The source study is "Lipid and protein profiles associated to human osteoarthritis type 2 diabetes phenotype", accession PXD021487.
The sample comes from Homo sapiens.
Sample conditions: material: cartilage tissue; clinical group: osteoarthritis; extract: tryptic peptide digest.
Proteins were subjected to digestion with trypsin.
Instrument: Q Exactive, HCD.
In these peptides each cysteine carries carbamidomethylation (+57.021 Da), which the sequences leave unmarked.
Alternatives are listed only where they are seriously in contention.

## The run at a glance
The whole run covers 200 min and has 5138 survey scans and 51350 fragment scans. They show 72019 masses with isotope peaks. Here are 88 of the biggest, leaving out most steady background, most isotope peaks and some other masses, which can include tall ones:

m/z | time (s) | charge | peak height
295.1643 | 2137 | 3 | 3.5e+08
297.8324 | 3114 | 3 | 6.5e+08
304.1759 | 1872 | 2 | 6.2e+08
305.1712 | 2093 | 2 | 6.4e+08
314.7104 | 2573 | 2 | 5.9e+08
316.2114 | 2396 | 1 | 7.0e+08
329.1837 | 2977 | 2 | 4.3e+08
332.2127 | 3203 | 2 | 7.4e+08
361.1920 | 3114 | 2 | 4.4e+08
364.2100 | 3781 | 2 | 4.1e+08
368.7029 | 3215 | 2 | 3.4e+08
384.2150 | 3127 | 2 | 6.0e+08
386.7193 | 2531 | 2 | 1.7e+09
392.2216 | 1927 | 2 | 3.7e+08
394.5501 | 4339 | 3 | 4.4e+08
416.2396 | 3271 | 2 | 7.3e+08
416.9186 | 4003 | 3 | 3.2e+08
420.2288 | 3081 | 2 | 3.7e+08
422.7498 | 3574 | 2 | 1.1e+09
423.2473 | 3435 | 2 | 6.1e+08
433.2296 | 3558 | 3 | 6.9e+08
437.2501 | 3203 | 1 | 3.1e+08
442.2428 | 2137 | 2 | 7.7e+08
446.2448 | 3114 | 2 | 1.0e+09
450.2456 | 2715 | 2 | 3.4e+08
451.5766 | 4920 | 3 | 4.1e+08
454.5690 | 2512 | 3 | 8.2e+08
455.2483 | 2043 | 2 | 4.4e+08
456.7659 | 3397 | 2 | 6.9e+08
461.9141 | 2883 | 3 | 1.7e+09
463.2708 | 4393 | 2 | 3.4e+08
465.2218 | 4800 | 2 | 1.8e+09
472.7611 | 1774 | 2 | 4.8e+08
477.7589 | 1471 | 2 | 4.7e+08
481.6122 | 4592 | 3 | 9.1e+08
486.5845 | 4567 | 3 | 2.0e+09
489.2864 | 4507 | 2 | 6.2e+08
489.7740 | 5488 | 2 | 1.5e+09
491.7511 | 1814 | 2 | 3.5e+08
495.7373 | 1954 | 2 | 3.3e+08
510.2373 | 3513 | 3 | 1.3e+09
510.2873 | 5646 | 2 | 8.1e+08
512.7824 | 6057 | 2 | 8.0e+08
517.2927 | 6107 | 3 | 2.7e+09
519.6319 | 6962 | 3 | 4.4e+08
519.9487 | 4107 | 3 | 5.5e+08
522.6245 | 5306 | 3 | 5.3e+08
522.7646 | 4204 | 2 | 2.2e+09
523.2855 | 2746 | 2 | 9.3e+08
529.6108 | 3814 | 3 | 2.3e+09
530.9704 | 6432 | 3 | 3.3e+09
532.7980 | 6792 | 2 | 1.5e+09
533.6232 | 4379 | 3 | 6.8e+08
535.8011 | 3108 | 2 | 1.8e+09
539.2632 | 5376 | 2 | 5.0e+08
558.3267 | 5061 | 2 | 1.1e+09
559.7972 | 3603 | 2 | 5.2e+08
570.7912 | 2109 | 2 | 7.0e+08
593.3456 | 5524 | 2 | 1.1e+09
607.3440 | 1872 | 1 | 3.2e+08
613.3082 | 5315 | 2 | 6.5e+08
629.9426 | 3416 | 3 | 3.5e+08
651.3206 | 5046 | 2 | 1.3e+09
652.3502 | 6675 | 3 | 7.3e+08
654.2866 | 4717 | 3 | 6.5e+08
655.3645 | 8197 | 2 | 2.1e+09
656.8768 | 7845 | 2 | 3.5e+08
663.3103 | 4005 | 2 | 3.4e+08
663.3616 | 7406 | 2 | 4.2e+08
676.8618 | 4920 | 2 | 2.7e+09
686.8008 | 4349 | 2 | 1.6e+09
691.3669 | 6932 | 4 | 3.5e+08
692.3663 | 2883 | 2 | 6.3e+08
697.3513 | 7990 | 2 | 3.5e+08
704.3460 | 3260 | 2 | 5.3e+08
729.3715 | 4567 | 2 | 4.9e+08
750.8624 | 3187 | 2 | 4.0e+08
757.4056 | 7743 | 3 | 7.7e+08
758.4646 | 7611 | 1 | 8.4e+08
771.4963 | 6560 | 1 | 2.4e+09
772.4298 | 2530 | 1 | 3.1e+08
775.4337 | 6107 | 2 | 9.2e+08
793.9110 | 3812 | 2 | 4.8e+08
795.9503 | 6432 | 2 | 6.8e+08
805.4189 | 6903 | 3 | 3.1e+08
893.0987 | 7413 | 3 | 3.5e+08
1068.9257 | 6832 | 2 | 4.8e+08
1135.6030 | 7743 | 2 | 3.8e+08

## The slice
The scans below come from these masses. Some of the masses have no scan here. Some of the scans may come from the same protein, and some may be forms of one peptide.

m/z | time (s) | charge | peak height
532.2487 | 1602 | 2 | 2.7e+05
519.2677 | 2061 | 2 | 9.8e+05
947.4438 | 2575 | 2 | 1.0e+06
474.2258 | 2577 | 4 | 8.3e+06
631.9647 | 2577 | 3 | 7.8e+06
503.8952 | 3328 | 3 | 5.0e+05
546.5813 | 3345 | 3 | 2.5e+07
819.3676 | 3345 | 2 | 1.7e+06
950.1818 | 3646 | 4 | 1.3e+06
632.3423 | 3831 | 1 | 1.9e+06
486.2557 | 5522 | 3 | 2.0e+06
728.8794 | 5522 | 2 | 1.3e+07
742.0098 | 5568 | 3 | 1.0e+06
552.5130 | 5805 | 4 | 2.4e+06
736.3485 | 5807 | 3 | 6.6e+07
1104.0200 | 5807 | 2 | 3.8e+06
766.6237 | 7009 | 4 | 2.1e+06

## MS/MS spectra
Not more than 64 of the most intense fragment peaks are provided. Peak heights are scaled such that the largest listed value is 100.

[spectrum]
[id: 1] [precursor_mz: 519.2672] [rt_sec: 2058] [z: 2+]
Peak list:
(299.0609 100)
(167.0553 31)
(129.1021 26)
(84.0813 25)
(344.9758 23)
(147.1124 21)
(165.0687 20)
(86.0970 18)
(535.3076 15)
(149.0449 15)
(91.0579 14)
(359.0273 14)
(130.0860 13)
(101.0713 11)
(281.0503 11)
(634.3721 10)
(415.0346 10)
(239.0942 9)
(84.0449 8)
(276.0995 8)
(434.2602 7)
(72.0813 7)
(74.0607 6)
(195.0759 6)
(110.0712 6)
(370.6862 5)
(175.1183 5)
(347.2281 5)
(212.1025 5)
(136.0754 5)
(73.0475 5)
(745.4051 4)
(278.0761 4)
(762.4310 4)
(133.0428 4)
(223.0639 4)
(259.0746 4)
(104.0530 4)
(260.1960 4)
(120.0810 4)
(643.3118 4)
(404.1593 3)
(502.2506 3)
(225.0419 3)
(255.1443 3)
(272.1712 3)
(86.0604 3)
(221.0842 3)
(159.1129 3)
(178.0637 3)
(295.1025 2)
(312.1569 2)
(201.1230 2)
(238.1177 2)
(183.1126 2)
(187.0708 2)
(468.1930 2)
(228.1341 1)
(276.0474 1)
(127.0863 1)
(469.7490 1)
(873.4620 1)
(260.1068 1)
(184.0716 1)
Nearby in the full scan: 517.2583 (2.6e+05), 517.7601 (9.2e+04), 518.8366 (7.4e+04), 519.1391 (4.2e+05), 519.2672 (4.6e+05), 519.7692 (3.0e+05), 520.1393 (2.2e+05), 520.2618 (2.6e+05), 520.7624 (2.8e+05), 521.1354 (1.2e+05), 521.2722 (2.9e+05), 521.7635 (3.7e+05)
Best hit: QM[+15.9949]QVSLTSK (confidence 98%)
Interpreted peaks: 129.1021: y1-H2O, 84.0813: immonium K-NH3, 147.1124: y1, 86.0970: immonium L/I, 535.3076: y5, 130.0860: y1-NH3, 101.0713: a1, 634.3721: y6, 84.0449: immonium Q-NH3, 276.0995: b2, 72.0813: immonium V, 74.0607: immonium T, 212.1025: b2-CH4SO, 745.4051: y7-NH3, 762.4310: y7, 259.0746: b2-NH3, 104.0530: immonium M, 404.1593: b3

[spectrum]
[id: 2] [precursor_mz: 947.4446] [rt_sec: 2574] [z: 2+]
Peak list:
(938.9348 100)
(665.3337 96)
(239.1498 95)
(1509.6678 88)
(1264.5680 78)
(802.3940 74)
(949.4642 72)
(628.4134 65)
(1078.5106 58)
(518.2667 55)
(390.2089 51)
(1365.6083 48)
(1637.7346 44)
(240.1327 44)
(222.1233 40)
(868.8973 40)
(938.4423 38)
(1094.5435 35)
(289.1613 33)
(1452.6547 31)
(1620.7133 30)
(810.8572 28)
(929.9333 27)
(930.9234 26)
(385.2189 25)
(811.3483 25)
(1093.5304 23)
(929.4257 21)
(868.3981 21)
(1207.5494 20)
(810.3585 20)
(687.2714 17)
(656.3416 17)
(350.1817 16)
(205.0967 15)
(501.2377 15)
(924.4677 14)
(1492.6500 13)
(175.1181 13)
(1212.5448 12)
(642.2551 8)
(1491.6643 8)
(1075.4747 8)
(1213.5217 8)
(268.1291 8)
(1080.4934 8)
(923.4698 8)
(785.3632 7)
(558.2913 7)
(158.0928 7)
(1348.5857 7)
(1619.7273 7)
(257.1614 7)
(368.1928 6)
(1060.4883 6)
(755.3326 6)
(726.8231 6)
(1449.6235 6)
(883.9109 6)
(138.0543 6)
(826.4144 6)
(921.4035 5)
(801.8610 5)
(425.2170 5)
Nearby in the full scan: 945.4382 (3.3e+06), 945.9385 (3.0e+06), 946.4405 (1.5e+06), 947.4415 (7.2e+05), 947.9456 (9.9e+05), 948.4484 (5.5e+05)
Best hit: QKQGSTGEEFHFQTGGR (confidence 99%)
Interpreted peaks: 938.9348: prec-NH3 2+, 665.3337: y6, 239.1498: b2-H2O, 1509.6678: y14, 1264.5680: y11, 802.3940: y7, 949.4642: y8, 1078.5106: y9, 518.2667: y5, 390.2089: y4, 1365.6083: y12, 1637.7346: y15, 240.1327: b2-NH3, 938.4423: prec-H2O 2+, 289.1613: y3, 1452.6547: y13, 1620.7133: y15-NH3, 810.8572: y15-NH3 2+, 385.2189: b3, 1207.5494: y10, 810.3585: y15-H2O 2+, 501.2377: y5-NH3, 1492.6500: y14-NH3, 175.1181: y1, 1491.6643: y14-H2O, 1075.4747: b10-NH3, 785.3632: y7-NH3, 158.0928: y1-NH3, 1348.5857: y12-NH3, 1619.7273: y15-H2O, 257.1614: b2, 368.1928: b3-NH3, 1060.4883: y9-H2O, 755.3326: y14 2+, 726.8231: y13 2+, 425.2170: b4-NH3

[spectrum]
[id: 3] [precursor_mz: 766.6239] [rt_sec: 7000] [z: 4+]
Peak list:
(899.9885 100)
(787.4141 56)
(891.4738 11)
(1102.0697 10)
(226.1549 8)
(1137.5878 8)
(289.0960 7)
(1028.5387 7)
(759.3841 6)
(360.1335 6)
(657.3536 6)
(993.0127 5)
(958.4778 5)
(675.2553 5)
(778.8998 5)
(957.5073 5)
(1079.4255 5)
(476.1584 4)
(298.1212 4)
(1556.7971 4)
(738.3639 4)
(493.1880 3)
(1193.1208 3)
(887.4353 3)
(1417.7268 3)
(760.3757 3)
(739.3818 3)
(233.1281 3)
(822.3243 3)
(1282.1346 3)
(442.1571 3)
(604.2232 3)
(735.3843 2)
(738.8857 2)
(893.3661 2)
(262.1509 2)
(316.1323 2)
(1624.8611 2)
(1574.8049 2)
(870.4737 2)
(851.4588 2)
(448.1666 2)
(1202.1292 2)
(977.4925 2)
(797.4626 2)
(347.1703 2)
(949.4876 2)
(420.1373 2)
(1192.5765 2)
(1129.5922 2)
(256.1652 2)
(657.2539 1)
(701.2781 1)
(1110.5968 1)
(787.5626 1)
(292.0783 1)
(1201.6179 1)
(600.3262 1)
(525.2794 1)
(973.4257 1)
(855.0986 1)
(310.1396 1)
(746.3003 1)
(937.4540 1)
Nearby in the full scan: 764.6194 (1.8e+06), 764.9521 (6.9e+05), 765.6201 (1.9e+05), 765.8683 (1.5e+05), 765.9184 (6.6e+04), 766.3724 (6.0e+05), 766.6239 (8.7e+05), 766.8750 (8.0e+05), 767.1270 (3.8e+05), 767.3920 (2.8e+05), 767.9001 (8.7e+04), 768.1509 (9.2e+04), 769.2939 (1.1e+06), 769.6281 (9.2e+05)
Best hit: GQPSMCQAFAADPKPYWNQALQELRR as its M+1 isotope (confidence 85%) or other (confidence 15%)
Interpreted peaks: 899.9885: y14 2+, 787.4141: y12 2+, 891.4738: y14-NH3 2+, 1102.0697: y18 2+, 226.1549: PK internal, 1137.5878: y19 2+, 289.0960: CQ internal, 1028.5387: y17 2+, 360.1335: CQA internal, 657.3536: y10 2+, 993.0127: y16 2+, 675.2553: PSMCQA internal, 778.8998: y12-NH3 2+, 957.5073: y15 2+, 476.1584: PSMC internal, 298.1212: PSM-H2O internal, 1556.7971: y12-NH3, 739.3818: y11 2+ 13C, 604.2232: PSMCQ internal, 738.8857: y11 2+, 316.1323: PSM internal, 851.4588: y13 2+, 1202.1292: y20 2+ 13C, 797.4626: y6-NH3, 347.1703: QAF internal, 420.1373: MCQ internal, 1110.5968: y9-NH3, 292.0783: MC internal, 1201.6179: y20 2+, 600.3262: y14 3+, 525.2794: y12 3+

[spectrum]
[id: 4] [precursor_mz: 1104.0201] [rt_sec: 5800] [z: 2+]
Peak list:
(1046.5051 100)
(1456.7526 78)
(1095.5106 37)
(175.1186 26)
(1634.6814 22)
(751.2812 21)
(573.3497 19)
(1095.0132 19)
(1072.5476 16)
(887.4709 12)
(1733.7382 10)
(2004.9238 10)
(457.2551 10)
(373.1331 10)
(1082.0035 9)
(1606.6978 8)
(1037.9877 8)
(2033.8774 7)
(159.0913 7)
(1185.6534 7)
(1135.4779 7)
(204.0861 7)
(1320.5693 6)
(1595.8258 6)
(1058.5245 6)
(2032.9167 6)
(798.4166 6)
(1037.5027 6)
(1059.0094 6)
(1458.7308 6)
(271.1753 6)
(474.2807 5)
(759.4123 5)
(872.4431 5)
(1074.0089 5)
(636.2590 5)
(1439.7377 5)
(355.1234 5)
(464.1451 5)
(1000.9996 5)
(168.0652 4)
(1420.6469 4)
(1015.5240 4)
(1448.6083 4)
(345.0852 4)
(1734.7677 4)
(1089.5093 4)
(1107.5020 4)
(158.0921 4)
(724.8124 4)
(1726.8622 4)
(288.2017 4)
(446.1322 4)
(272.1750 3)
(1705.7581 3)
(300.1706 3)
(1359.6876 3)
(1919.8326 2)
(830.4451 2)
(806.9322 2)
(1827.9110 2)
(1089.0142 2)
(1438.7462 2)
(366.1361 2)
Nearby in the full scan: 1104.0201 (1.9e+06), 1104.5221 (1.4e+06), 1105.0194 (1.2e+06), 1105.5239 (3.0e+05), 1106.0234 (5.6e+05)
Best hit: DSCTMRPSSLGQGAGEVWLR (confidence 99%)
Interpreted peaks: 1046.5051: y19 2+, 1456.7526: y14, 1095.5106: prec-NH3 2+, 175.1186: y1, 1634.6814: b16, 751.2812: b6, 573.3497: y4, 1095.0132: prec-H2O 2+, 1072.5476: y10, 887.4709: y8, 1733.7382: b17, 2004.9238: a19, 457.2551: y3-NH3, 1606.6978: a16, 1037.9877: y19-NH3 2+, 159.0913: immonium W, 1135.4779: b10, 1320.5693: b12, 1595.8258: y15-NH3, 2032.9167: b19, 798.4166: y15-NH3 2+, 1037.5027: y19-H2O 2+, 271.1753: y2-NH3, 474.2807: y3, 759.4123: y6, 872.4431: y16 2+, 1439.7377: y14-NH3, 464.1451: b4, 1015.5240: y9, 1448.6083: b14, 345.0852: b3-H2O, 158.0921: y1-NH3, 724.8124: b14 2+, 1726.8622: y16-NH3, 288.2017: y2, 446.1322: b4-H2O, 272.1750: WL-CO internal, 1705.7581: a17, 300.1706: WL internal, 1359.6876: y13, 1919.8326: b18, 830.4451: y7, 806.9322: y15 2+, 1827.9110: y17-NH3, 1438.7462: y14-H2O

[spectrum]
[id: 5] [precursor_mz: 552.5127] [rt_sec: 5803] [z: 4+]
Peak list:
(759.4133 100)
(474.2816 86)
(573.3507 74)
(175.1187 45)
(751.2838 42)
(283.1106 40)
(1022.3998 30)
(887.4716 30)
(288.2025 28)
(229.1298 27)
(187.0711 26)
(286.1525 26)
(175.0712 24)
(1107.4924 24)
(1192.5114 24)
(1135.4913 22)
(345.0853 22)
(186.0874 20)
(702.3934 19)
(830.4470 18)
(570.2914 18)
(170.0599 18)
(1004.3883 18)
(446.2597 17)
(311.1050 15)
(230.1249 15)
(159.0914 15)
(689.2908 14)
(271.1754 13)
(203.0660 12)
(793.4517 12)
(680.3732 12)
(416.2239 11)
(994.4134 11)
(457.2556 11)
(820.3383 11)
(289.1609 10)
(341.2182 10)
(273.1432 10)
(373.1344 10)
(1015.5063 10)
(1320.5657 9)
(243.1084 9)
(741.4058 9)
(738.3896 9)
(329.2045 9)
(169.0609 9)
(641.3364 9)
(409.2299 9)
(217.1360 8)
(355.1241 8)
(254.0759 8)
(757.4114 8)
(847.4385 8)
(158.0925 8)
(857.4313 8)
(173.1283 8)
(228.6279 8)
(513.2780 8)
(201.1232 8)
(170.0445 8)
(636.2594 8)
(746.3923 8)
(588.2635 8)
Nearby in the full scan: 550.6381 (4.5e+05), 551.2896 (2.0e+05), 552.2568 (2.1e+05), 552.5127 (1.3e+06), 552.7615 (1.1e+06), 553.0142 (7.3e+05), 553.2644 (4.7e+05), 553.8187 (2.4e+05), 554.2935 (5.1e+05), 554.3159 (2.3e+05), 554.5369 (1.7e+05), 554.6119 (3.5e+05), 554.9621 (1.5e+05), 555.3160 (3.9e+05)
Same neutral mass as scan 4, at another charge and at about the same time. The peaks in common include scan 4's b12, y1, y2, y3, y4, y6, y7 and y8.
Best hit: DSCTMRPSSLGQGAGEVWLR (confidence 99%)
Interpreted peaks: 759.4133: y6, 474.2816: y3, 573.3507: y4, 175.1187: y1, 751.2838: b6, 1022.3998: b9, 887.4716: y8, 288.2025: y2, 229.1298: y3-NH3 2+, 187.0711: GE internal, 286.1525: VW internal, 175.0712: a2, 1107.4924: a10, 1192.5114: b11, 1135.4913: b10, 345.0853: b3-H2O, 186.0874: GQ internal, 702.3934: y5, 830.4470: y7, 570.2914: PSSLGQ internal, 1004.3883: b9-H2O, 159.0914: immonium W, 689.2908: b13 2+, 271.1754: y2-NH3, 203.0660: b2, 994.4134: a9, 457.2556: y3-NH3, 1320.5657: b12, 243.1084: GQG internal, 741.4058: y6-H2O, 169.0609: GE-H2O internal, 158.0925: y1-NH3, 173.1283: SL-CO internal, 201.1232: SL internal

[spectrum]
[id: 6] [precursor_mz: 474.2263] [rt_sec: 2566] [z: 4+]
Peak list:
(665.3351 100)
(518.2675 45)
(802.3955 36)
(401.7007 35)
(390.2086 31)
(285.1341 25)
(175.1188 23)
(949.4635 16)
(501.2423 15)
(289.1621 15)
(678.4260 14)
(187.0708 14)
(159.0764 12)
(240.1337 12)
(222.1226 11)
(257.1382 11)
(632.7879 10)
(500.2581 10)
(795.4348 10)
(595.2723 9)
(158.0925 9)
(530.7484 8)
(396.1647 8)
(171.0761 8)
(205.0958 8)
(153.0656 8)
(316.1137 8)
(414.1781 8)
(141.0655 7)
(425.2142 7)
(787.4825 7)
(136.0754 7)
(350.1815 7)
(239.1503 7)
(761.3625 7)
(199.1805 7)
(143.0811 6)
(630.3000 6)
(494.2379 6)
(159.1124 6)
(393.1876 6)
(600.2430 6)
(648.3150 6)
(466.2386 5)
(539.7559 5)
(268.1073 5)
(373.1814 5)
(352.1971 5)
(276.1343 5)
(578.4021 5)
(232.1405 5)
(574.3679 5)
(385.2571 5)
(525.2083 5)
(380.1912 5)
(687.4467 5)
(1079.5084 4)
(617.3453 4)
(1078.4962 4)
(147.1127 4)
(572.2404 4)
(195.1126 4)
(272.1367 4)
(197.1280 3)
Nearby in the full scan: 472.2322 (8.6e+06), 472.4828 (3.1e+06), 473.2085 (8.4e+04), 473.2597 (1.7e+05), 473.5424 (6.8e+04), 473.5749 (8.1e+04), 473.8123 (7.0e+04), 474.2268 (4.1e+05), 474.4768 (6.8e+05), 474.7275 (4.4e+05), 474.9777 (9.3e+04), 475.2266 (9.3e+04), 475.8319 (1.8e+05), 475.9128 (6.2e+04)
The same neutral mass as scan 2, in a different charge state and at about the same time. Recurring here: scan 2's y1, y3, y4, y5, y6, y7, y8 and y9.
Best hit: QKQGSTGEEFHFQTGGR (confidence 99%)
Interpreted peaks: 665.3351: y6, 518.2675: y5, 802.3955: y7, 401.7007: y7 2+, 390.2086: y4, 285.1341: FH internal, 175.1188: y1, 949.4635: y8, 501.2423: y5-NH3, 289.1621: y3, 187.0708: GE internal, 159.0764: TG internal, 240.1337: b2-NH3, 257.1382: FH-CO internal, 632.7879: y11 2+, 500.2581: y5-H2O, 595.2723: y10-H2O 2+, 158.0925: y1-NH3, 530.7484: y9-H2O 2+, 396.1647: EFH-H2O internal, 316.1137: GEE internal, 414.1781: EFH internal, 141.0655: TG-H2O internal, 425.2142: b4-NH3, 239.1503: b2-H2O, 393.1876: y7-NH3 2+, 648.3150: y6-NH3, 539.7559: y9 2+, 373.1814: y4-NH3, 276.1343: FQ internal, 232.1405: y2, 1079.5084: y9 13C, 1078.4962: y9, 272.1367: y3-NH3

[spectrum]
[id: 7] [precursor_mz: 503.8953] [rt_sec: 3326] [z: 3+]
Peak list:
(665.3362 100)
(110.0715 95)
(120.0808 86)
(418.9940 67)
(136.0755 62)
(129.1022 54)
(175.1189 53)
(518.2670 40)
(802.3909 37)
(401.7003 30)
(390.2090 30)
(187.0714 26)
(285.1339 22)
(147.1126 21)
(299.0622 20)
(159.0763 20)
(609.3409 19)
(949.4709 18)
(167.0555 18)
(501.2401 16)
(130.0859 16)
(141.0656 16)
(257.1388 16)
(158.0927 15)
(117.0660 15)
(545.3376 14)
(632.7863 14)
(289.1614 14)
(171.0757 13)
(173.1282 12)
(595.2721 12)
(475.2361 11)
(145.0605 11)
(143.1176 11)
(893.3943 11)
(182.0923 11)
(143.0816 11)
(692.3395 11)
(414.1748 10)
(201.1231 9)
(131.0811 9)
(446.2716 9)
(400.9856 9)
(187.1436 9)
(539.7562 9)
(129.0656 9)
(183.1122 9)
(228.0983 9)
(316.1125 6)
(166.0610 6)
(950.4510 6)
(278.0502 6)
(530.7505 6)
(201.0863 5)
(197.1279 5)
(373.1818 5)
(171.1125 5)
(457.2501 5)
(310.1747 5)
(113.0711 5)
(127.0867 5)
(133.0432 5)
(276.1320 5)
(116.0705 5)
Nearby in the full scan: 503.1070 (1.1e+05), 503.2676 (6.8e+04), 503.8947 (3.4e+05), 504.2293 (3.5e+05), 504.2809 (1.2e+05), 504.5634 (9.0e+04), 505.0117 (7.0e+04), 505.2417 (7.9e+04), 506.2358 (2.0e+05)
Against scan 2, the neutral mass is about 384.21 Da lighter. The peaks in common include that scan's y1, y3, y4, y5, y6, y7 and y8.
Best hit: GSTGEEFHFQTGGR (confidence 99%)
Interpreted peaks: 665.3362: y6, 110.0715: immonium H, 120.0808: immonium F, 175.1189: y1, 518.2670: y5, 802.3909: y7, 401.7003: y7 2+, 390.2090: y4, 187.0714: GE internal, 285.1339: FH internal, 159.0763: TG internal, 949.4709: y8, 501.2401: y5-NH3, 141.0656: TG-H2O internal, 257.1388: FH-CO internal, 158.0927: y1-NH3, 117.0660: a2, 632.7863: y11 2+, 289.1614: y3, 595.2721: y10-H2O 2+, 475.2361: y8 2+, 145.0605: b2, 414.1748: EFH internal, 131.0811: TG-CO internal, 539.7562: y9 2+, 228.0983: b3-H2O, 316.1125: GEE internal, 530.7505: y9-H2O 2+, 373.1818: y4-NH3, 276.1320: FQ internal

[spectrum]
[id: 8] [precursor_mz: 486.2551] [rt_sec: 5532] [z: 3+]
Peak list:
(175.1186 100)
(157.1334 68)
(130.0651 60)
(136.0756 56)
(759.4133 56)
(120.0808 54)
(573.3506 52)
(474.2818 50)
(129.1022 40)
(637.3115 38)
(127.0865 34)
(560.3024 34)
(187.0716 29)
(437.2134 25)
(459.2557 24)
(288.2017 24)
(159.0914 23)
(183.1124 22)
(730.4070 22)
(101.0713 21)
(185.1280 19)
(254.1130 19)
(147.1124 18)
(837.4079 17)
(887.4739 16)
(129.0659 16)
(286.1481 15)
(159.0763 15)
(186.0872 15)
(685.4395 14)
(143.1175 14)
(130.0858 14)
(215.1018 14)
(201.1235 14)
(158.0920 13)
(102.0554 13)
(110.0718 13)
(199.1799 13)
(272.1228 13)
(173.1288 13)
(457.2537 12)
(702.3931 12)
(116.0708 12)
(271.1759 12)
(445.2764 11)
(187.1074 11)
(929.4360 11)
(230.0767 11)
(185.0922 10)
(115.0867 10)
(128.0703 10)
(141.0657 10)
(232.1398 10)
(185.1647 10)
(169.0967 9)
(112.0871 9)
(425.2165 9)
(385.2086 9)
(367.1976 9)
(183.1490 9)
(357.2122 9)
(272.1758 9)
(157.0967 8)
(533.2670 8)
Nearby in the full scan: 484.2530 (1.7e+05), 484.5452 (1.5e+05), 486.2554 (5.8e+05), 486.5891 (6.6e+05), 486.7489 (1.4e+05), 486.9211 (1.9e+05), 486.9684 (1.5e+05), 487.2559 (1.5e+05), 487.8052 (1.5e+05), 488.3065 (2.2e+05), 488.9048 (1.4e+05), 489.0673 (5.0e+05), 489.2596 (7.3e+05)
Relative to scan 5, the neutral mass is about 750.28 Da lighter. The peaks in common include that scan's y1, y2, y3, y4, y5, y6 and y8. Shifted by that mass: that scan's b9 to 272.1228 (b3 here), b10 to 385.2086 (b4 here).
Best hit: PSSLGQGAGEVWLR (confidence 99%)
Interpreted peaks: 175.1186: y1, 759.4133: y6, 573.3506: y4, 474.2818: y3, 288.2017: y2, 159.0914: immonium W, 101.0713: immonium Q, 254.1130: b3-H2O, 887.4739: y8, 186.0872: GAG internal, 158.0920: y1-NH3, 102.0554: immonium E, 272.1228: b3, 457.2537: y3-NH3, 702.3931: y5, 271.1759: y2-NH3, 185.0922: b2, 112.0871: immonium R-NH3, 385.2086: b4, 367.1976: b4-H2O, 357.2122: a4, 157.0967: a2

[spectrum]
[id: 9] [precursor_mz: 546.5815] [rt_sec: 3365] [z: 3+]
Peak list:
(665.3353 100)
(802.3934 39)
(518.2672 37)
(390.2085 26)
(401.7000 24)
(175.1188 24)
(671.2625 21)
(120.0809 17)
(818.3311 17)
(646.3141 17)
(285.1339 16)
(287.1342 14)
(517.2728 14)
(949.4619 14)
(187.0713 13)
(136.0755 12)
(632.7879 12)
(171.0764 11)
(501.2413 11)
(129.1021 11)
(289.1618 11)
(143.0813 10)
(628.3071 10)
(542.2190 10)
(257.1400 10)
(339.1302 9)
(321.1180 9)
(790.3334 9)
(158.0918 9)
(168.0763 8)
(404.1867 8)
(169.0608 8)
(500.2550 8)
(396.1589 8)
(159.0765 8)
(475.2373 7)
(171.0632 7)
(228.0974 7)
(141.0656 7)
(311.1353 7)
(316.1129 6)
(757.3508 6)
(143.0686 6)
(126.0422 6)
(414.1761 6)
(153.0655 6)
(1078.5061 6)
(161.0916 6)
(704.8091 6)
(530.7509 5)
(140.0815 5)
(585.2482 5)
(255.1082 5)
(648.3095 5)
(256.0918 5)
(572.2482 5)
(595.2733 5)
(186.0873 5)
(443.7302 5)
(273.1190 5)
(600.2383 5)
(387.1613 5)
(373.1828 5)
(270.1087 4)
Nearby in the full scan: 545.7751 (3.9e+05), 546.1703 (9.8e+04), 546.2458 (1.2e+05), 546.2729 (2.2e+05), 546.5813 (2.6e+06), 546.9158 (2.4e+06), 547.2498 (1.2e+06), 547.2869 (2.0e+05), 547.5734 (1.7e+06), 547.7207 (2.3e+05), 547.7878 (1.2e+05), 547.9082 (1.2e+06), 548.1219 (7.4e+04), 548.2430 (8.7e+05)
Against scan 7, this peptide measures about 128.06 Da heavier. Shared peaks include that scan's y4, y5, y6, y7, y7 2+, y8, y8 2+ and y11 2+. Moved by the same mass: scan 7's b2 to 273.1190 (b3 here).
Best hit: QGSTGEEFHFQTGGR (confidence 99%)
Interpreted peaks: 665.3353: y6, 802.3934: y7, 518.2672: y5, 390.2085: y4, 401.7000: y7 2+, 175.1188: y1, 671.2625: b7-H2O, 120.0809: immonium F, 818.3311: b8-H2O, 285.1339: FH internal, 287.1342: QTG internal, 949.4619: y8, 187.0713: GE internal, 632.7879: y11 2+, 501.2413: y5-NH3, 289.1618: y3, 542.2190: b6-H2O, 257.1400: FH-CO internal, 158.0918: a2, 168.0763: b2-H2O, 169.0608: b2-NH3, 500.2550: y5-H2O, 159.0765: TG internal, 475.2373: y8 2+, 141.0656: TG-H2O internal, 316.1129: GEE internal, 414.1761: EFH internal, 1078.5061: y9, 530.7509: y9-H2O 2+, 255.1082: b3-H2O, 648.3095: y6-NH3, 256.0918: b3-NH3, 595.2733: y10-H2O 2+, 186.0873: b2, 273.1190: b3, 373.1828: y4-NH3

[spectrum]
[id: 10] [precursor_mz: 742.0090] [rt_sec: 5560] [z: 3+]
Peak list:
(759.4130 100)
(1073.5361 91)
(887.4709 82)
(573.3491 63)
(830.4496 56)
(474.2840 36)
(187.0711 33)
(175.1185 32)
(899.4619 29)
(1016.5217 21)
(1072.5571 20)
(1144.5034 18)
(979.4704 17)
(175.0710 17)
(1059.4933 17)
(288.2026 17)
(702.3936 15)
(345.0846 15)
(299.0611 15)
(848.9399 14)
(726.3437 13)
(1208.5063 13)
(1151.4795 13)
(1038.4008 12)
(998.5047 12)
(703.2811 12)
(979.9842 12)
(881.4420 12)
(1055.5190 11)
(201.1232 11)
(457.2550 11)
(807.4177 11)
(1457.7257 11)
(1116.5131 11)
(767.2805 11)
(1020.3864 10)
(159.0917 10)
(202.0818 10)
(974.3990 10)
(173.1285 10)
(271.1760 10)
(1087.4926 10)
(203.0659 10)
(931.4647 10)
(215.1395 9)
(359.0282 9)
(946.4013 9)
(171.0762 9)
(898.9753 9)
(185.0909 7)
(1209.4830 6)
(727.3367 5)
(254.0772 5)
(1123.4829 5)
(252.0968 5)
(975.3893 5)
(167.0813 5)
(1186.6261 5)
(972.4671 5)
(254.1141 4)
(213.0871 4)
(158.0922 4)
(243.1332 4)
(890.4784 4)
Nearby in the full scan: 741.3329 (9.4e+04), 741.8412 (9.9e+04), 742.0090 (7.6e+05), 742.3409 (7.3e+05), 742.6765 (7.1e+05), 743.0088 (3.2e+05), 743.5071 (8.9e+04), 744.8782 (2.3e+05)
Relative to scan 4, this peptide measures about 16.98 Da heavier. Recurring here: that scan's y1, y2, y3, y4, y6, y7 and y8.
Best hit: DSCTM[+15.9949]RPSSLGQ[+0.9840]GAGEVWLR (confidence 98%)
Interpreted peaks: 759.4130: y6, 1073.5361: y10, 887.4709: y8, 573.3491: y4, 830.4496: y7, 474.2840: y3, 187.0711: GQ[+0.9840] internal, 175.1185: y1, 899.4619: y17-CH4SO 2+, 1016.5217: y9, 1144.5034: b11-CH4SO, 175.0710: a2, 288.2026: y2, 702.3936: y5, 345.0846: b3-H2O, 1208.5063: b11, 1151.4795: b10, 1038.4008: b9, 998.5047: y9-H2O, 703.2811: b6-CH4SO, 1055.5190: y10-H2O, 201.1232: SL internal, 457.2550: y3-NH3, 807.4177: y15 2+, 1457.7257: y14, 767.2805: b6, 1020.3864: b9-H2O, 159.0917: immonium W, 974.3990: b9-CH4SO, 173.1285: SL-CO internal, 271.1760: y2-NH3, 203.0659: b2, 931.4647: y17 2+, 185.0909: PS internal, 1123.4829: a10, 167.0813: PS-H2O internal, 1186.6261: y11, 158.0922: y1-NH3

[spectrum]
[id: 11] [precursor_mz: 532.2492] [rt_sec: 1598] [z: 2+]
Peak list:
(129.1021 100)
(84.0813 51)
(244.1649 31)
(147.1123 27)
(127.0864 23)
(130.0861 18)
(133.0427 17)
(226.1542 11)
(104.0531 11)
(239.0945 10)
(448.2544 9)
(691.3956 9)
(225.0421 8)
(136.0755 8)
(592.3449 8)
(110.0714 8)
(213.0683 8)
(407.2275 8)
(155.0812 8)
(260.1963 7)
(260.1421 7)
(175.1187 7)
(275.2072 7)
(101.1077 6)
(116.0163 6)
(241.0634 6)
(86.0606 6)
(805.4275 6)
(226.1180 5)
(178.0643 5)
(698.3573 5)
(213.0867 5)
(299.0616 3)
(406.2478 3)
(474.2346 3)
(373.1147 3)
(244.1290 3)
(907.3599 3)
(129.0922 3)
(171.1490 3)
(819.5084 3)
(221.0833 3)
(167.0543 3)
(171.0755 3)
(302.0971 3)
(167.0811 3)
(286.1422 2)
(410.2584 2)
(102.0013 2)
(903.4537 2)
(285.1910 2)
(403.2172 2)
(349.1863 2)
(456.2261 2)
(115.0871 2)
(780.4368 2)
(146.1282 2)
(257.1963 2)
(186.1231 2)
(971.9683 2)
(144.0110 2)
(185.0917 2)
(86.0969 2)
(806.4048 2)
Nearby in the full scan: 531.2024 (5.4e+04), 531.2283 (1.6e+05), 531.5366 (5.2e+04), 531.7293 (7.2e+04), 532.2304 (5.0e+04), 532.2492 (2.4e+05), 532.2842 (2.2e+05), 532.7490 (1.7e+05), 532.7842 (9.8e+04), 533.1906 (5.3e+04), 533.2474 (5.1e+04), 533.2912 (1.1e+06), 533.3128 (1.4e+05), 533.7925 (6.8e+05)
Best hit: CPDGEVMKK (confidence 99%)
Interpreted peaks: 129.1021: y1-H2O, 84.0813: immonium K-NH3, 147.1123: y1, 130.0861: y1-NH3, 133.0427: a1, 104.0531: immonium M, 275.2072: y2, 101.1077: immonium K, 406.2478: y3, 373.1147: b3, 903.4537: y8, 257.1963: y2-H2O, 806.4048: y7

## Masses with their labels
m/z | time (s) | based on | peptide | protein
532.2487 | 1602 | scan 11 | CPDGEVMKK | CCN2
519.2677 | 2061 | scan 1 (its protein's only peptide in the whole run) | QM[+15.9949]QVSLTSK | F2RL1 (rests on one peptide)
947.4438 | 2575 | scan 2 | QKQGSTGEEFHFQTGGR | FGFBP2
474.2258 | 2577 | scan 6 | QKQGSTGEEFHFQTGGR | FGFBP2
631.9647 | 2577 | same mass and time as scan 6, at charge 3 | QKQGSTGEEFHFQTGGR | FGFBP2
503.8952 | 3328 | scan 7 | GSTGEEFHFQTGGR | FGFBP2
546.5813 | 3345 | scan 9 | QGSTGEEFHFQTGGR | FGFBP2
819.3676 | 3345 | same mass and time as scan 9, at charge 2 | QGSTGEEFHFQTGGR | FGFBP2
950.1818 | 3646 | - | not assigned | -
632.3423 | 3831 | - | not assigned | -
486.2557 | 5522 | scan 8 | PSSLGQGAGEVWLR | FGFBP2
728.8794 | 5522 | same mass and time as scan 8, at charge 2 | PSSLGQGAGEVWLR | FGFBP2
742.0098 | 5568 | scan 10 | DSCTM[+15.9949]RPSSLGQ[+0.9840]GAGEVWLR | FGFBP2
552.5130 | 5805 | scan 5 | DSCTMRPSSLGQGAGEVWLR | FGFBP2
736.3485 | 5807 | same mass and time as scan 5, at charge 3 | DSCTMRPSSLGQGAGEVWLR | FGFBP2
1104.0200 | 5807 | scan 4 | DSCTMRPSSLGQGAGEVWLR | FGFBP2
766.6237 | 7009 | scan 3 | GQPSMCQAFAADPKPYWNQALQELRR as its M+1 isotope | FGFBP2

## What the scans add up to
- Scans 2, 3, 4, 5, 6, 7, 8, 9 and 10: 6 peptides of Fibroblast growth factor-binding protein 2 (FGFBP2, Q9BYJ0). These scans cover residues 24-60 and 76-101 of its 223 residues.